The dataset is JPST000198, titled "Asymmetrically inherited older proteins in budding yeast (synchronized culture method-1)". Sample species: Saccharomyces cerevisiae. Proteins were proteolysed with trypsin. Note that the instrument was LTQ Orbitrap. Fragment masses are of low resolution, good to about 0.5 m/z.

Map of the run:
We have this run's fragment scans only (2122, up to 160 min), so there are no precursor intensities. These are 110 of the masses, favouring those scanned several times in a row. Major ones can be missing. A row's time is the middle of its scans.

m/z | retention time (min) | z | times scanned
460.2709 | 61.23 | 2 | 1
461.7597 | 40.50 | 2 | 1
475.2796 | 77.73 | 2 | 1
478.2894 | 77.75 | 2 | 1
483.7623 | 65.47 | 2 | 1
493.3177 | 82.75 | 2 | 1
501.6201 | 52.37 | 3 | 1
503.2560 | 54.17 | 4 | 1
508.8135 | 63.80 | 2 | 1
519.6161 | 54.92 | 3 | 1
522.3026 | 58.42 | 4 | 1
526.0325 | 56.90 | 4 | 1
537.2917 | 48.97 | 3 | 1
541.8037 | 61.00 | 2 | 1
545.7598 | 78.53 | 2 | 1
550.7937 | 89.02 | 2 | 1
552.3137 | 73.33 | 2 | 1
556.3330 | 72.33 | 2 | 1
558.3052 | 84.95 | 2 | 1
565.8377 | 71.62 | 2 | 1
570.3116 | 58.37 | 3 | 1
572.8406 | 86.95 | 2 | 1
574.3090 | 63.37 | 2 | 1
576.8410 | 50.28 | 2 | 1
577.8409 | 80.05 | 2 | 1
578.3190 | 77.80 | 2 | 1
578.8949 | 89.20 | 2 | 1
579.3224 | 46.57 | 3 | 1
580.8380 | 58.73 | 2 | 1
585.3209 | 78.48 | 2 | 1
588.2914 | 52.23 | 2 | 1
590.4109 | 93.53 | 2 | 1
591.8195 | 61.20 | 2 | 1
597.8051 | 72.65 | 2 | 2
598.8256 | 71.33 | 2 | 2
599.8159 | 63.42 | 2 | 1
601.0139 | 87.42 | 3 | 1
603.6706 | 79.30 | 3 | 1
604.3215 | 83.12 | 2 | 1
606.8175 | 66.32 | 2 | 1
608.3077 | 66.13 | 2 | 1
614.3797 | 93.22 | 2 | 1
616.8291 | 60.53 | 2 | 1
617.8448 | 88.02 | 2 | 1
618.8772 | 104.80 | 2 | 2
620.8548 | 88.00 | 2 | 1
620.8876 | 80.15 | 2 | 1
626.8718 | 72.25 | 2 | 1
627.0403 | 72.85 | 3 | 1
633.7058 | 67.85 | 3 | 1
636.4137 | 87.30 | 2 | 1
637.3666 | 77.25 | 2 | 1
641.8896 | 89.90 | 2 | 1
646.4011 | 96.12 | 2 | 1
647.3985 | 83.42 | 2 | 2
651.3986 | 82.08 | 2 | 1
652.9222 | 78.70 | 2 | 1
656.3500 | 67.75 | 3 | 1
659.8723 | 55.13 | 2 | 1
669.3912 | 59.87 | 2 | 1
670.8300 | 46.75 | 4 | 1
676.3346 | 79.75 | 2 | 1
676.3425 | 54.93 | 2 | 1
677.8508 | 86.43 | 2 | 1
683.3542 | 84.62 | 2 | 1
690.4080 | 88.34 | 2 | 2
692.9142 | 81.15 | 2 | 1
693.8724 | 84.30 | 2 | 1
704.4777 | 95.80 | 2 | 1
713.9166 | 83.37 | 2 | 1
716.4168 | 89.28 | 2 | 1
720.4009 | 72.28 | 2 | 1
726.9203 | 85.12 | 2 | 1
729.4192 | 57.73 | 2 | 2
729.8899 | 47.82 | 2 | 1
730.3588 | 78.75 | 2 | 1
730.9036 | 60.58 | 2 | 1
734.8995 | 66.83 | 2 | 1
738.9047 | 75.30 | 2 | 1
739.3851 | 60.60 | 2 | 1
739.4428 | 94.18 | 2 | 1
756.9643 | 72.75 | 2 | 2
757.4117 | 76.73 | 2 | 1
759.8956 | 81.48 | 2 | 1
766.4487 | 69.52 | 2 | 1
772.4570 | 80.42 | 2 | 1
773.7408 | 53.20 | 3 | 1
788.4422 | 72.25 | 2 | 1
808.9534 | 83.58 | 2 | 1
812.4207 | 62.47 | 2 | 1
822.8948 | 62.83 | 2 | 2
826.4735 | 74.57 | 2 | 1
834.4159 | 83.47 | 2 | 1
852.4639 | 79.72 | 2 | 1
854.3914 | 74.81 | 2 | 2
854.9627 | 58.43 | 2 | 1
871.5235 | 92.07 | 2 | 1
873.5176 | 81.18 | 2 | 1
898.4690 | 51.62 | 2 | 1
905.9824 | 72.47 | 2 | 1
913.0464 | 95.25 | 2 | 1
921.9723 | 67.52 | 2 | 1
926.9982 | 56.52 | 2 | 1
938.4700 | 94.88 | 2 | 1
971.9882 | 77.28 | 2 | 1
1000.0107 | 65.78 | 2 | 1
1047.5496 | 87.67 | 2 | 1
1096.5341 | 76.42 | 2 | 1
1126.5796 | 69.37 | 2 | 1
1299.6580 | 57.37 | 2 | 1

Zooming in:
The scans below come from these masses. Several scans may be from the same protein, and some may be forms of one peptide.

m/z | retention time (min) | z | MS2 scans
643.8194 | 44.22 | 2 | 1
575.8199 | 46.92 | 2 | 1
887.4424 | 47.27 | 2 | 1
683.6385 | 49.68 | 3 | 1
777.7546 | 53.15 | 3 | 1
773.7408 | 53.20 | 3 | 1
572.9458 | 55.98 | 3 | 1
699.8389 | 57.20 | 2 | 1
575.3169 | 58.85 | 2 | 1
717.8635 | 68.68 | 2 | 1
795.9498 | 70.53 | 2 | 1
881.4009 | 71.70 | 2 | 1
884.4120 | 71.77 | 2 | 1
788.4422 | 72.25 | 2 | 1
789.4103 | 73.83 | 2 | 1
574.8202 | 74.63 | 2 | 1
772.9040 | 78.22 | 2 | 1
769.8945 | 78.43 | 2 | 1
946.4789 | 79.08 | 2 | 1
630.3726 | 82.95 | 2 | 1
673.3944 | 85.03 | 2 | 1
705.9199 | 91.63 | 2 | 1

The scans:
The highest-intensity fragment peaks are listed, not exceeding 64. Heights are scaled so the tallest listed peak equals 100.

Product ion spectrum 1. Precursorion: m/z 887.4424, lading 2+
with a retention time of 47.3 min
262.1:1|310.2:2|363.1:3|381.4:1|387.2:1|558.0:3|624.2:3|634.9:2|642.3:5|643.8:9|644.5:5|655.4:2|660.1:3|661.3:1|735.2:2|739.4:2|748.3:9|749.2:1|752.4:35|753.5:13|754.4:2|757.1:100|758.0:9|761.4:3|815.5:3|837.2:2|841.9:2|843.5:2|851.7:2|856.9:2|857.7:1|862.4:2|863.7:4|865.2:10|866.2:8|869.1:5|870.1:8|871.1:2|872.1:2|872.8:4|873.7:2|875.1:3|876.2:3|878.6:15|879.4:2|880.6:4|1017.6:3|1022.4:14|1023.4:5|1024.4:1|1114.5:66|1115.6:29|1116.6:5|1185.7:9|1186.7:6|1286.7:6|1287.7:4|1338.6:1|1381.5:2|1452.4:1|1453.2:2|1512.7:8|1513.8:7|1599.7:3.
Assignments: 752.4 = y6; 880.6 = y7; 1017.6 = y8; 1114.5 = y9; 558.0 = y9^2; 1185.7 = y10; 1286.7 = y11; 643.8 = y11^2; 1512.7 = y13; 262.1 = b2; 660.1 = b6; 1022.4 = b9; 1599.7 = b14; 642.3 = b6-18; 876.2 = b8-18; 748.3 = y13-18^2 or y13-17^2; 757.1 = y13^2 or b7; 878.6 = precursor-18^2; 661.3 = b6 M+1; 753.5 = y6 M+1; 1023.4 = b9 M+1; 1115.6 = y9 M+1; 1186.7 = y10 M+1; 1287.7 = y11 M+1; 1513.8 = y13 M+1
Candidate: TC[Carbamidomethyl]PETAPHKPYVAFR (confidence 0.99)

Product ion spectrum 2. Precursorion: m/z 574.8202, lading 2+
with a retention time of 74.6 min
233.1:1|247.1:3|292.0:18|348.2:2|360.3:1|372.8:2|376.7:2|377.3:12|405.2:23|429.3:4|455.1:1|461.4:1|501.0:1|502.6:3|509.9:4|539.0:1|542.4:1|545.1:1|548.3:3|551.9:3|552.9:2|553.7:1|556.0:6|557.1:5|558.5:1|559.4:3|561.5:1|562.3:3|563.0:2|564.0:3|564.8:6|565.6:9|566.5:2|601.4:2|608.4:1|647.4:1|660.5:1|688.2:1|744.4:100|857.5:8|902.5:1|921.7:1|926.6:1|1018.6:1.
Assignments: 348.2 = y4; 548.3 = y6; 744.4 = y8; 372.8 = y8^2; 857.5 = y9; 429.3 = y9^2; 292.0 = b3; 405.2 = b4; 601.4 = b6; 377.3 = a4; 565.6 = precursor-18^2
Candidate: SGFIPVSIGGSK (confidence 0.99)

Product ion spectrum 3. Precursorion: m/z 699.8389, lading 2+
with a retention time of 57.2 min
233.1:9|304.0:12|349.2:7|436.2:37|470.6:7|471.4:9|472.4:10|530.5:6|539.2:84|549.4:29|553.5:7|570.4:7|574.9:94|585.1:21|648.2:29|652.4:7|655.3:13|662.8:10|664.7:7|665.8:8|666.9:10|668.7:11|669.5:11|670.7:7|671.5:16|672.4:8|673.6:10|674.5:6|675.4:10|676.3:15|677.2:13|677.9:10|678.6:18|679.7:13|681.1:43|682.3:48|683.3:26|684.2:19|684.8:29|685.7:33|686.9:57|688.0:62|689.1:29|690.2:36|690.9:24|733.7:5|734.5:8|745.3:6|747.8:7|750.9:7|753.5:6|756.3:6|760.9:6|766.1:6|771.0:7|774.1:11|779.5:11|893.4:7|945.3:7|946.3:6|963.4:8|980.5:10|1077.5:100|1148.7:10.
Assignments: 349.2 = y3; 436.2 = y4; 549.4 = y5; 648.2 = y6; 779.5 = y7; 893.4 = y8; 980.5 = y9; 1077.5 = y10; 539.2 = y10^2; 1148.7 = y11; 574.9 = y11^2; 963.4 = b9; 233.1 = b2-18; 304.0 = b3-18; 945.3 = b9-18; 690.9 = precursor-18^2
Candidate: YSAPSNMVISSSR (confidence 0.99)

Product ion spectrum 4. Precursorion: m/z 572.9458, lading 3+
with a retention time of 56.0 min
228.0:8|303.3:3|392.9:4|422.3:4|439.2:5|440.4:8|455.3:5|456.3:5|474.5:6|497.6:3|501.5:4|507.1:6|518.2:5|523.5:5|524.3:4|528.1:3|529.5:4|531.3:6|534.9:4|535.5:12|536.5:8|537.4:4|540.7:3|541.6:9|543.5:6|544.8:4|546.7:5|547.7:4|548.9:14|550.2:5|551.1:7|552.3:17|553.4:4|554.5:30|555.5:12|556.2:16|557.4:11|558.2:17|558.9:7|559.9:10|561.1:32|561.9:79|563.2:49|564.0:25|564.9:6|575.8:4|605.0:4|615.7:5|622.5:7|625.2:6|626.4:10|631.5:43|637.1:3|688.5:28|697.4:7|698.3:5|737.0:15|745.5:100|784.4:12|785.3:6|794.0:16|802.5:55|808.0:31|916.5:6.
Assignments: 303.3 = y2; 440.4 = y3; 626.4 = y4; 697.4 = y5; 784.4 = y6; 474.5 = y7^2; 531.3 = y8^2; 631.5 = y10^2; 688.5 = y11^2; 745.5 = y12^2; 802.5 = y13^2; 535.5 = y13^3; 228.0 = b2; 456.3 = b4; 439.2 = b4-17; 552.3 = b5-17; 553.4 = b5-17 M+1; 785.3 = y6 M+1
Candidate: INNNISNYSAWHQR (confidence 0.99)

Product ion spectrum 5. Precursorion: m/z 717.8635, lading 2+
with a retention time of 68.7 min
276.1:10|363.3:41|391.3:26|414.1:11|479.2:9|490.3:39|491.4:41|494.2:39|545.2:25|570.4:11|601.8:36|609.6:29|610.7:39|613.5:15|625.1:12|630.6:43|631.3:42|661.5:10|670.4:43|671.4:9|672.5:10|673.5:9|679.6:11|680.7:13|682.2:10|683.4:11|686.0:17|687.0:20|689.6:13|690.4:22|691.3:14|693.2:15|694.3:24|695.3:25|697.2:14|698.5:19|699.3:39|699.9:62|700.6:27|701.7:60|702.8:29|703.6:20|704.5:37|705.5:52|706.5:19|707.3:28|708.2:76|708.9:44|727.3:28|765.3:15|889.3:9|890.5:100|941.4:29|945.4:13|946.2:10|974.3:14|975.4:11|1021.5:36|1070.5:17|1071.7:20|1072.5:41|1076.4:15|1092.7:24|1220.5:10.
Assignments: 613.5 = y5; 670.4 = y6; 727.3 = y7; 890.5 = y8; 1021.5 = y9; 1092.7 = y10; 1220.5 = y11; 610.7 = y11^2; 661.5 = y12^2; 414.1 = b4; 545.2 = b5; 708.2 = b6; 765.3 = b7; 690.4 = b6-18; 708.9 = precursor-18^2; 671.4 = y6 M+1
Candidate: ITQAMYGGLMSTR[Label:13C(6)] (confidence 0.99)

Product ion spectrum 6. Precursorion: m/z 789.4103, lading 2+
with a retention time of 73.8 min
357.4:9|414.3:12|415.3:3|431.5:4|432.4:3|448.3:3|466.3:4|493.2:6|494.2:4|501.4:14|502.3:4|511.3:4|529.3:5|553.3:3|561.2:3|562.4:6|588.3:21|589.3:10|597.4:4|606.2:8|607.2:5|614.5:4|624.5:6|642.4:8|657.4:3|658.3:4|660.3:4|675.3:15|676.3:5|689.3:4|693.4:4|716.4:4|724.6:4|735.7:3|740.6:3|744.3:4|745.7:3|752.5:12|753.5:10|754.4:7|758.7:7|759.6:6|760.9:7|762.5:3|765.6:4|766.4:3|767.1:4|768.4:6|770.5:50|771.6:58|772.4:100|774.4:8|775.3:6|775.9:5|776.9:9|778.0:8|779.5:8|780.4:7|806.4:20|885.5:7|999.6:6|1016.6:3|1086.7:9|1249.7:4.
Assignments: 675.3 = y5; 772.4 = y6; 1086.7 = y9; 1249.7 = y10; 693.4 = b6; 806.4 = b7; 1016.6 = b9; 657.4 = y5-18; 658.3 = y5-17; 561.2 = b5-18
Candidate: LSQYSNIPIC[Carbamidomethyl]NLR (confidence 0.99)

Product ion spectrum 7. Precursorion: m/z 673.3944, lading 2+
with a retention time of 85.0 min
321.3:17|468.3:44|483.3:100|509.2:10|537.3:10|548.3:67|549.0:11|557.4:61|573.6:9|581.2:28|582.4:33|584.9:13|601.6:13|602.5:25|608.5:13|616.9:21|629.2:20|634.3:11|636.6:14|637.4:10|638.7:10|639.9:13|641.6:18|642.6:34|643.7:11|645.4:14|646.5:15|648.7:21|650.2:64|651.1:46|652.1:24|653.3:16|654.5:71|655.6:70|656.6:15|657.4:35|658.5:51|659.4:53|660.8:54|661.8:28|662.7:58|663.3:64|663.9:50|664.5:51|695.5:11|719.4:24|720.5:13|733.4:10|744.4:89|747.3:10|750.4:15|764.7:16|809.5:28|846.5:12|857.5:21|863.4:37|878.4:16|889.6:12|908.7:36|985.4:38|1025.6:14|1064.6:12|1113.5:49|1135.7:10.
Assignments: 483.3 = y5; 582.4 = y6; 695.5 = y7; 809.5 = y8; 908.7 = y9; 1064.6 = y11; 1135.7 = y12; 616.9 = y13^2; 537.3 = b6; 863.4 = b9; 321.3 = b4-18; 634.3 = b7-17; 846.5 = b9-17
Candidate: IPAGVVNIVPGPGR (confidence 0.90)

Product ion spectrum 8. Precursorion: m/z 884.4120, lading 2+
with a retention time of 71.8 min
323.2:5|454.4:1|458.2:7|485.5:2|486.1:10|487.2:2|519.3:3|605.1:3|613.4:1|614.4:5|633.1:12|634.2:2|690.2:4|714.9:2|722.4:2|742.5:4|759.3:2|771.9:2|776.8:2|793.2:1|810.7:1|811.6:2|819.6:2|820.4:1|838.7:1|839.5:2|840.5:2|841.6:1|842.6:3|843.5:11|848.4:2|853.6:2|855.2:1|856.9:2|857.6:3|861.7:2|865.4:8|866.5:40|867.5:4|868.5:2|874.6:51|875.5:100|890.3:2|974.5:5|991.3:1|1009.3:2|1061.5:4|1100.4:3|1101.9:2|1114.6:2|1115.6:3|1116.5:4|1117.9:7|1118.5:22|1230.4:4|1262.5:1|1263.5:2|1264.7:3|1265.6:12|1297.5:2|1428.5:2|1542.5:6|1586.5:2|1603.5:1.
Assignments: 614.4 = y5; 742.5 = y6; 843.5 = y7; 974.5 = y8; 1061.5 = y9; 1118.5 = y10; 1265.6 = y11; 1100.4 = y10-18; 323.2 = b3-17; 486.1 = b4-17; 690.2 = b6-17; 1297.5 = b11-17; 633.1 = b5-17 or y11^2; 875.5 = precursor-18^2; 487.2 = b4-17 M+1
Candidate: QPNYFGSMTQC[Carbamidomethyl]STLK[Label:13C(6)] (confidence 0.99)

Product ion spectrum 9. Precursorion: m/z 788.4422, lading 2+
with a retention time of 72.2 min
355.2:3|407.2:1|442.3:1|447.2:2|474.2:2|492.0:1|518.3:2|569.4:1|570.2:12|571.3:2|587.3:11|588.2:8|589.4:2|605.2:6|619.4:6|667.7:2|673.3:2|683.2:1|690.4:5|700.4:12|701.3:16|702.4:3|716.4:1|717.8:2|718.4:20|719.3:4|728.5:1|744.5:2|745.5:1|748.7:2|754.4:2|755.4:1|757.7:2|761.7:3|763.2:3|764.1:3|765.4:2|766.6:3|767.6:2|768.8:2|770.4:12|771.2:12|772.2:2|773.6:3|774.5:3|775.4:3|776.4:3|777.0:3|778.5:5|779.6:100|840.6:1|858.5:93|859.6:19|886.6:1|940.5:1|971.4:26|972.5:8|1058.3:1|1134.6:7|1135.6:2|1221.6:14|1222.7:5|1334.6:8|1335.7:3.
Assignments: 447.2 = y4; 518.3 = y5; 619.4 = y6; 858.5 = y9; 971.4 = y10; 1134.6 = y11; 1221.6 = y12; 1334.6 = y13; 355.2 = b3; 605.2 = b5; 718.4 = b6; 587.3 = b5-18; 700.4 = b6-18; 701.3 = b6-17; 779.6 = precursor-18^2; 702.4 = b6-17 M+1; 719.3 = b6 M+1; 859.6 = y9 M+1; 972.5 = y10 M+1; 1135.6 = y11 M+1; 1222.7 = y12 M+1; 1335.7 = y13 M+1
Candidate: QIISYLPAATATQAK (confidence 0.99)

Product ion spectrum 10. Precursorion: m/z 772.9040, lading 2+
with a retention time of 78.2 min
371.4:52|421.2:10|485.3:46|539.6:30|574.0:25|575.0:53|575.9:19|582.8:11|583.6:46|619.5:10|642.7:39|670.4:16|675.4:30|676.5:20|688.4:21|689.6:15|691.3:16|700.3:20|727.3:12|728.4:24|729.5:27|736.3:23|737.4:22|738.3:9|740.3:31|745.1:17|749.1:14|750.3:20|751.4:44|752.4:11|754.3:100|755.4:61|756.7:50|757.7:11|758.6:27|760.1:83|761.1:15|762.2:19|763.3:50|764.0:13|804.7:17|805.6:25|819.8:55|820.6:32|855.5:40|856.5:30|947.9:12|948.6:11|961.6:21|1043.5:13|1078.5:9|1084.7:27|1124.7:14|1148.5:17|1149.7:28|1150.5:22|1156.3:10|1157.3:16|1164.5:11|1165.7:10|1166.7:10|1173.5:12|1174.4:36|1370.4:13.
Assignments: 691.3 = y6; 805.6 = y7; 961.6 = y9; 1124.7 = y10; 642.7 = y11^2; 421.2 = b3; 740.3 = b6; 764.0 = precursor-18^2
Candidate: IFC[Carbamidomethyl]YGVNSLNPVR[Label:13C(6)] (confidence 0.40) / anything else (confidence 0.60)

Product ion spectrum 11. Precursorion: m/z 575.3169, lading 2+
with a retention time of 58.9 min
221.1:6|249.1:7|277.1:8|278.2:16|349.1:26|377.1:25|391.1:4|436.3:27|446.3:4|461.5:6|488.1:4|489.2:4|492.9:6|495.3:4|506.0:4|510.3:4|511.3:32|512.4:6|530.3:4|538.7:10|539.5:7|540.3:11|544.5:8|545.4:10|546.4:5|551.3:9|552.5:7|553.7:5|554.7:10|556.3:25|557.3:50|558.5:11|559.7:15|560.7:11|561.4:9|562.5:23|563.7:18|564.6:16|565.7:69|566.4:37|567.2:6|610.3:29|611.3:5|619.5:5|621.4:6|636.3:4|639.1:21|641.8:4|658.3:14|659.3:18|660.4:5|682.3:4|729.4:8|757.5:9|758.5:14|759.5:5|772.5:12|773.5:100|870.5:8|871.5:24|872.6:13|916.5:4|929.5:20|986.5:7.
Assignments: 511.3 = y5; 610.3 = y6; 773.5 = y7; 929.5 = y9; 986.5 = y10; 221.1 = b2; 278.2 = b3; 377.1 = b4; 540.3 = b5; 436.3 = y4-18; 621.4 = b6-18; 349.1 = a4; 566.4 = precursor-18^2; 512.4 = y5 M+1; 611.3 = y6 M+1
Candidate: YGGVYVGTLSK[Label:13C(6)] (confidence 0.99)

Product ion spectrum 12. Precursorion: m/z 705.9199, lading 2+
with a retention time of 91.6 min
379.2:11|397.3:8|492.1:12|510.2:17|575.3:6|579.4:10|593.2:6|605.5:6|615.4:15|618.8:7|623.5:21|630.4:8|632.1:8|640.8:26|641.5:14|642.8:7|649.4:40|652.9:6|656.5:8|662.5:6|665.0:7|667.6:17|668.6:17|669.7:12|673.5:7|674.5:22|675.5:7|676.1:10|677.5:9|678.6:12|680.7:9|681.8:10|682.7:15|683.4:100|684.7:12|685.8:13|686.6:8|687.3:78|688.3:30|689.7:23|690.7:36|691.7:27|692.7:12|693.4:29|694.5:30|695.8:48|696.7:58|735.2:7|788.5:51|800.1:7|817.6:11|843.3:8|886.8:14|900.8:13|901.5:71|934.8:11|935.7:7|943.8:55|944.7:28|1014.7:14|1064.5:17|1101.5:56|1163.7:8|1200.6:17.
Assignments: 630.4 = y6; 687.3 = y7; 788.5 = y8; 901.5 = y9; 1014.7 = y10; 1101.5 = y11; 1200.6 = y12; 649.4 = y13^2; 397.3 = b4; 510.2 = b5; 623.5 = b6; 379.2 = b4-18; 492.1 = b5-18; 605.5 = b6-18; 696.7 = precursor-18^2; 688.3 = y7 M+1
Candidate: IPVSIITGYLGSGK[Label:13C(6)] (confidence 0.99)

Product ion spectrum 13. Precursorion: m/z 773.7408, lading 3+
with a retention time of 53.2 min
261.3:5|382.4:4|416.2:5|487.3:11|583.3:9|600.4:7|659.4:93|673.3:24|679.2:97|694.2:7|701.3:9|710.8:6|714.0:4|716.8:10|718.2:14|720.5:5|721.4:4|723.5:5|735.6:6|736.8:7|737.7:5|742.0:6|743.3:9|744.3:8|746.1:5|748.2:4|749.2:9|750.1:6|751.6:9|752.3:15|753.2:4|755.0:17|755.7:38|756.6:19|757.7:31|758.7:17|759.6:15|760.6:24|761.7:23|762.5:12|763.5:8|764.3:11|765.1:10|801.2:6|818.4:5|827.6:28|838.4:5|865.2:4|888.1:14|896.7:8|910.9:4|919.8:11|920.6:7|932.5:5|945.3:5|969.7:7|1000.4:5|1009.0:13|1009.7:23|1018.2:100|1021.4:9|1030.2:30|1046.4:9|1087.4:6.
Assignments: 261.3 = y2; 718.2 = y7; 932.5 = y9; 1046.4 = y10; 827.6 = y17^2; 919.8 = y19^2; 969.7 = y20^2; 1018.2 = y21^2; 679.2 = y21^3; 716.8 = y22^3; 755.0 = y23^3; 1030.2 = b22^2; 701.3 = y7-17; 1009.0 = y21-18^2
Candidate: GNIPVGKPGSGATHNTLGATLDNK (confidence 0.99)

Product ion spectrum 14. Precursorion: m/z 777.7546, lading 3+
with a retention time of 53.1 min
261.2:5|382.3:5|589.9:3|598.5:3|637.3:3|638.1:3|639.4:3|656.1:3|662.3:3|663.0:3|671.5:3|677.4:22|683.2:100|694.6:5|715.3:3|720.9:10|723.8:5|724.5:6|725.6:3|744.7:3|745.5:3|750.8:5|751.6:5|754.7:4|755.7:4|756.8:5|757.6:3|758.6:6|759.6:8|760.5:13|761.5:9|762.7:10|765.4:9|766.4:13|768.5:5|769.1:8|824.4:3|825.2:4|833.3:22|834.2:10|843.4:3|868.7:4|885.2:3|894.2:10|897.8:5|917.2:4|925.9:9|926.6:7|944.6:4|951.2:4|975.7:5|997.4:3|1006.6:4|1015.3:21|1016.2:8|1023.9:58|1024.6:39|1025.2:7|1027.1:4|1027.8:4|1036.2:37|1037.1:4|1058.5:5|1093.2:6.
Assignments: 724.5 = y7; 925.9 = y19^2; 1023.9 = y21^2; 683.2 = y21^3; 720.9 = y22^3; 833.3 = b18^2; 868.7 = b19^2; 1015.3 = y21-18^2; 677.4 = y21-18^3 or y21-17^3; 725.6 = y7 M+1
Candidate: GNIPVGK[Label:13C(6)]PGSGATHNTLGATLDNK[Label:13C(6)] (confidence 0.45) / anything else (confidence 0.55)

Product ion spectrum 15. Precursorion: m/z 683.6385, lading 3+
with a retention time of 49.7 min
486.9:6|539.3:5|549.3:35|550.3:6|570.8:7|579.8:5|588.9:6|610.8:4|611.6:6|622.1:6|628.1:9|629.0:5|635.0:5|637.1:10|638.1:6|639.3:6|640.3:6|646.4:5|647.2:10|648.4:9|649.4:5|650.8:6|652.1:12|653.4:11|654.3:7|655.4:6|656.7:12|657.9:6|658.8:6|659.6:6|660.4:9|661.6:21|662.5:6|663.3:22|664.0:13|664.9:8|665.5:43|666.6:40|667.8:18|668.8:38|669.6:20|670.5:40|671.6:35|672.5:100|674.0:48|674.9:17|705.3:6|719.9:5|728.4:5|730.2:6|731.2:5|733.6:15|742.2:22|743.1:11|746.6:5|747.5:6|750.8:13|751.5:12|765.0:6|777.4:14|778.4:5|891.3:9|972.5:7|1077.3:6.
Assignments: 549.3 = y4; 663.3 = y5; 777.4 = y6; 539.3 = y8^2; 652.1 = y10^2; 747.5 = b7; 972.5 = b9; 486.9 = b9^2; 579.8 = b10^2; 637.1 = b11^2; 750.8 = b13^2; 628.1 = b11-18^2; 891.3 = y7 or y15-18^2; 550.3 = y4 M+1; 778.4 = y6 M+1
Candidate: YSSHNTGPQWNNNPYNR (confidence 0.90)

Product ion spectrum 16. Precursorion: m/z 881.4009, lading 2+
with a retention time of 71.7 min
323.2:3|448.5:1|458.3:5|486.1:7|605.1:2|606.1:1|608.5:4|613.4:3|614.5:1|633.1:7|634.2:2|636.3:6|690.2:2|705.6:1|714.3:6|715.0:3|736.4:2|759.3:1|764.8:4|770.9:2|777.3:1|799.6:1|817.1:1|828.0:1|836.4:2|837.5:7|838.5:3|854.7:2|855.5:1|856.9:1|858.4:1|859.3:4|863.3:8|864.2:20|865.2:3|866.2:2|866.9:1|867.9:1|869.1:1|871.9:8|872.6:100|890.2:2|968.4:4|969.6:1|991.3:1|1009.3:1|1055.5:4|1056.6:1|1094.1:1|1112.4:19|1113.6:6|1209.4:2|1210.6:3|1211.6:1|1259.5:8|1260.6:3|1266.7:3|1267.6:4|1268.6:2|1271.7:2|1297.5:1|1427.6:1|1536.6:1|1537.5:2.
Compared with scan 8, the neutral mass is about 6.02 Da lighter. Shifted by that mass: that scan's y5 to 608.5, y6 to 736.4, y7 to 837.5, y8 to 968.4, y9 to 1055.5.
Assignments: 608.5 = y5; 736.4 = y6; 837.5 = y7; 968.4 = y8; 1055.5 = y9; 1112.4 = y10; 1259.5 = y11; 323.2 = b3-17; 486.1 = b4-17; 633.1 = b5-17; 872.6 = precursor-18^2; 634.2 = b5-17 M+1; 838.5 = y7 M+1; 969.6 = y8 M+1; 1056.6 = y9 M+1; 1113.6 = y10 M+1; 1260.6 = y11 M+1
Candidate: QPNYFGSMTQC[Carbamidomethyl]STLK (confidence 0.99)

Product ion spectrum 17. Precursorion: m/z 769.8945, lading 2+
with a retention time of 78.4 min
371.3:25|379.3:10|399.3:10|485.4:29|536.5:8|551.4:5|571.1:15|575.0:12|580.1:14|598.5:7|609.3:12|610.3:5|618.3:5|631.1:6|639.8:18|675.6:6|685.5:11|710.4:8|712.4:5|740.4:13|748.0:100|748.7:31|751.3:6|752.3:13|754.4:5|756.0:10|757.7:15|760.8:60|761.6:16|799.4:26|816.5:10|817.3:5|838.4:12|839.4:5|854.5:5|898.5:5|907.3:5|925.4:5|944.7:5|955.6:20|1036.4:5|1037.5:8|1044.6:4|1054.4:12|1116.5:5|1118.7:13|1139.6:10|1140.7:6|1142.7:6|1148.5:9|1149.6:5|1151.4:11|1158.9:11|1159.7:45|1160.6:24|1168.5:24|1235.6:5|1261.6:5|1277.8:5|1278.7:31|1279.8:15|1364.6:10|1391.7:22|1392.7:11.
Assignments: 371.3 = y3; 485.4 = y4; 598.5 = y5; 685.5 = y6; 799.4 = y7; 898.5 = y8; 955.6 = y9; 1118.7 = y10; 1278.7 = y11; 639.8 = y11^2; 740.4 = b6; 854.5 = b7; 1054.4 = b9; 1168.5 = b10; 1364.6 = b12; 1261.6 = y11-17; 1036.4 = b9-18; 1037.5 = b9-17; 712.4 = a6; 760.8 = precursor-18^2; 1279.8 = y11 M+1
Candidate: IFC[Carbamidomethyl]YGVNSLNPVR (confidence 0.99)

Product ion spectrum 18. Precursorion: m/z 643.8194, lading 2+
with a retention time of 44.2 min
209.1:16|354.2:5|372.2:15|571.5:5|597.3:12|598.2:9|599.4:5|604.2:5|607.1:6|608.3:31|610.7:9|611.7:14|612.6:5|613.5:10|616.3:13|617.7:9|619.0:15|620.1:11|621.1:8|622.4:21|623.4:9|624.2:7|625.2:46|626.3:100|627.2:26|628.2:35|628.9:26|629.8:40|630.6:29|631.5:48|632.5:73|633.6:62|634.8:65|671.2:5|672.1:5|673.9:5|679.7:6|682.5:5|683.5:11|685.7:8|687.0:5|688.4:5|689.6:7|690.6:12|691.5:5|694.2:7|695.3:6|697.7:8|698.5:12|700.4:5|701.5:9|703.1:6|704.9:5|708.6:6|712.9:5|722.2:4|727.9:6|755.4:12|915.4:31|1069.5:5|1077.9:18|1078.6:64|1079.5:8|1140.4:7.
Assignments: 597.3 = y5; 698.5 = y6; 755.4 = y7; 915.4 = y8; 1078.6 = y9; 608.3 = y10^2; 209.1 = b2; 372.2 = b3; 354.2 = b3-18; 634.8 = precursor-18^2; 1079.5 = y9 M+1
Candidate: AHYC[Carbamidomethyl]GTPYLAK[Label:13C(6)] (confidence 0.99)

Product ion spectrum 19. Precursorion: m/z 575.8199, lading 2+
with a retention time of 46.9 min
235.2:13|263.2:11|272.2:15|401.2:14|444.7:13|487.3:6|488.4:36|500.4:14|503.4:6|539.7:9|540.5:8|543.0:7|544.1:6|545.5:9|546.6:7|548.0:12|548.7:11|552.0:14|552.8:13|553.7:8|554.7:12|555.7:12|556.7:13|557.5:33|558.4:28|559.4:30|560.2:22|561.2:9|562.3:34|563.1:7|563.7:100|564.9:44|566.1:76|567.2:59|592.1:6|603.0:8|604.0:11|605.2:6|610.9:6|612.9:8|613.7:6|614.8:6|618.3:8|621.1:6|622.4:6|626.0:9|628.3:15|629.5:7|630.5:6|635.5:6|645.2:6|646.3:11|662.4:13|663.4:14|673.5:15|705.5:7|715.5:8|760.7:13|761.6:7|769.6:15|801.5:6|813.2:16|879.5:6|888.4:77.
Assignments: 488.4 = y4; 559.4 = y5; 673.5 = y6; 801.5 = y7; 888.4 = y8; 263.2 = b2; 663.4 = b6; 646.3 = b6-17; 235.2 = a2
Candidate: YVSQNAPLPR[Label:13C(6)] (confidence 0.99)

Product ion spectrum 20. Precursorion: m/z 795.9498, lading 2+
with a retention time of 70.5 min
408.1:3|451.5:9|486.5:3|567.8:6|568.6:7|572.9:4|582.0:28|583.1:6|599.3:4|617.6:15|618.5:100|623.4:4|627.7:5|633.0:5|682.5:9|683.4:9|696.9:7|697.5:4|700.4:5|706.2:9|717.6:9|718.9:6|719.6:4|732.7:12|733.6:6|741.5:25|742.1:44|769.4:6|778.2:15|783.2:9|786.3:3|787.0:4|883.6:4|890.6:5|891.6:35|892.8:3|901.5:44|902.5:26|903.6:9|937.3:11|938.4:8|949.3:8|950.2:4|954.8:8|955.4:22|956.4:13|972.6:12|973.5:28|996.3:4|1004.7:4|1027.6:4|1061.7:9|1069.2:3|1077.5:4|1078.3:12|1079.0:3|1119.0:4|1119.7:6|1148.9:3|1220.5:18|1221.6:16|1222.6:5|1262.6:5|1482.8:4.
Assignments: 618.5 = y5; 717.6 = y6; 891.6 = y8; 1004.7 = y9; 1061.7 = y10; 700.4 = b8; 973.5 = b11; 682.5 = b8-18; 769.4 = b9-18; 955.4 = b11-18; 787.0 = precursor-18^2; 956.4 = b11-18 M+1
Candidate: VTGANSGISSVPINLR[Label:13C(6)] (confidence 0.99)

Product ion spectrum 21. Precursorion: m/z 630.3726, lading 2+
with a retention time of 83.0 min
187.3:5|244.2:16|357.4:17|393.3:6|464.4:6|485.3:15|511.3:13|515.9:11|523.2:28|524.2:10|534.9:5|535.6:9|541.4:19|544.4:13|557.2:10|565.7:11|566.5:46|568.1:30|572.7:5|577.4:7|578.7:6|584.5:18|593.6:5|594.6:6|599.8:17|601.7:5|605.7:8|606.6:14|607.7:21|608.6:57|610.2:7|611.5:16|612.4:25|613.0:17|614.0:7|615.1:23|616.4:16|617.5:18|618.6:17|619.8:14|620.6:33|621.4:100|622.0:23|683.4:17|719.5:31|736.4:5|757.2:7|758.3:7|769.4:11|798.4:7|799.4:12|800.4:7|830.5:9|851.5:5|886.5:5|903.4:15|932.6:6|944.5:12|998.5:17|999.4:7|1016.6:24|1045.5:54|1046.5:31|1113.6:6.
Assignments: 244.2 = y2; 357.4 = y3; 485.3 = y4; 584.5 = y5; 683.4 = y6; 830.5 = y7; 944.5 = y8; 1045.5 = y9; 523.2 = y9^2; 577.4 = b5; 903.4 = b8; 1016.6 = b9; 1113.6 = b10; 757.2 = b7-18; 886.5 = b8-17; 998.5 = b9-18; 187.3 = a2; 621.4 = precursor-18^2; 1046.5 = y9 M+1
Candidate: TITNFVVQIPK (confidence 0.99)

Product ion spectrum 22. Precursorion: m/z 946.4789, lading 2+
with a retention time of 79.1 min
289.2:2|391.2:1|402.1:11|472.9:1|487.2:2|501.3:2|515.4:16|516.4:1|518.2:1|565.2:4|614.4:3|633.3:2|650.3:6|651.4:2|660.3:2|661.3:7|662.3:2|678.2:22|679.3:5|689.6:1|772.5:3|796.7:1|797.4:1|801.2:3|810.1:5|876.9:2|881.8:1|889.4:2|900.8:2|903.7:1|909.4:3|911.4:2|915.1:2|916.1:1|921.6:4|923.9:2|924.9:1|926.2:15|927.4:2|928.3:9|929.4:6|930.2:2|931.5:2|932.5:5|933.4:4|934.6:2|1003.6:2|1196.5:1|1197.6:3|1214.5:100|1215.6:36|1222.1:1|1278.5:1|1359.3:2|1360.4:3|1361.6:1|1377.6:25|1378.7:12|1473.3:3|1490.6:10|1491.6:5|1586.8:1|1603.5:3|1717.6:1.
Assignments: 289.2 = y2; 614.4 = y5; 772.5 = y7; 1214.5 = y11; 810.1 = y14^2; 678.2 = b5; 1603.5 = b14; 1197.6 = y11-17; 661.3 = b5-17; 1360.4 = b12-17; 650.3 = a5; 402.1 = b3 or y3; 515.4 = y4 or b4; 1377.6 = y12 or b12; 1490.6 = b13 or y13; 662.3 = b5-17 M+1; 679.3 = b5 M+1; 1215.6 = y11 M+1; 1361.6 = b12-17 M+1
Candidate: IC[Carbamidomethyl]QLYPNAC[Carbamidomethyl]SAVILNR (confidence 0.99)

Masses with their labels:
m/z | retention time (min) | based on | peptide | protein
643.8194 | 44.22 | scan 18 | AHYC[Carbamidomethyl]GTPYLAK[Label:13C(6)] | VPS1
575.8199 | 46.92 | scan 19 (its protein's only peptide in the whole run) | YVSQNAPLPR[Label:13C(6)] | KEL3 (rests on one peptide)
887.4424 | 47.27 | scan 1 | TC[Carbamidomethyl]PETAPHKPYVAFR | HEM15
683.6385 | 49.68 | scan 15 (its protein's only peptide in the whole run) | YSSHNTGPQWNNNPYNR | MUD2 (rests on one peptide)
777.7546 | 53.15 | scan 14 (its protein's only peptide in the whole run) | GNIPVGK[Label:13C(6)]PGSGATHNTLGATLDNK[Label:13C(6)] (only a guess) | GRE2, if the peptide is right (rests on one peptide)
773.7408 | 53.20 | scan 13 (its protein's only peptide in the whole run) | GNIPVGKPGSGATHNTLGATLDNK | GRE2 (rests on one peptide)
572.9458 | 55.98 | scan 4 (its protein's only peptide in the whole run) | INNNISNYSAWHQR | BET4 (rests on one peptide)
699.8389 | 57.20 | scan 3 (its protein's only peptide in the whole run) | YSAPSNMVISSSR | PKH3 (rests on one peptide)
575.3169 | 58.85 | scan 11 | YGGVYVGTLSK[Label:13C(6)] | PDC1 (or a close relative)
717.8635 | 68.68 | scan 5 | ITQAMYGGLMSTR[Label:13C(6)] | YER010C
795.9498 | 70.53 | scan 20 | VTGANSGISSVPINLR[Label:13C(6)] | VPS1
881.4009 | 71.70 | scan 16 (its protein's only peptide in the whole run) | QPNYFGSMTQC[Carbamidomethyl]STLK | INO1 (rests on one peptide)
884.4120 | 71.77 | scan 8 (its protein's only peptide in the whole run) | QPNYFGSMTQC[Carbamidomethyl]STLK[Label:13C(6)] | INO1 (rests on one peptide)
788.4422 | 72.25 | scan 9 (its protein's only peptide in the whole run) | QIISYLPAATATQAK | IKI1 (rests on one peptide)
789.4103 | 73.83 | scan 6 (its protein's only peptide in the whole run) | LSQYSNIPIC[Carbamidomethyl]NLR | POL2 (rests on one peptide)
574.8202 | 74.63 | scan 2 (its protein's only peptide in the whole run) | SGFIPVSIGGSK | ERG8 (rests on one peptide)
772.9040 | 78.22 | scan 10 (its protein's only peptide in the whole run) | IFC[Carbamidomethyl]YGVNSLNPVR[Label:13C(6)] (only a guess) | AIM9, if the peptide is right (rests on one peptide)
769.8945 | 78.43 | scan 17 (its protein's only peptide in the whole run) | IFC[Carbamidomethyl]YGVNSLNPVR | AIM9 (rests on one peptide)
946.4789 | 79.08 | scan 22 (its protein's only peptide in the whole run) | IC[Carbamidomethyl]QLYPNAC[Carbamidomethyl]SAVILNR | PAP1 (rests on one peptide)
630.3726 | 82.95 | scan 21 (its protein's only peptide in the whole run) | TITNFVVQIPK | YRB30 (rests on one peptide)
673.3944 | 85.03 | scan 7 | IPAGVVNIVPGPGR | ALD6
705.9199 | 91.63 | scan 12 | IPVSIITGYLGSGK[Label:13C(6)] | ZNG1

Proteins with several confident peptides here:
- Scans 18 and 20: 2 peptides of Vacuolar protein sorting-associated protein 1 (VPS1, P21576). These scans cover residues 150-165 and 311-321 of its 704 residues.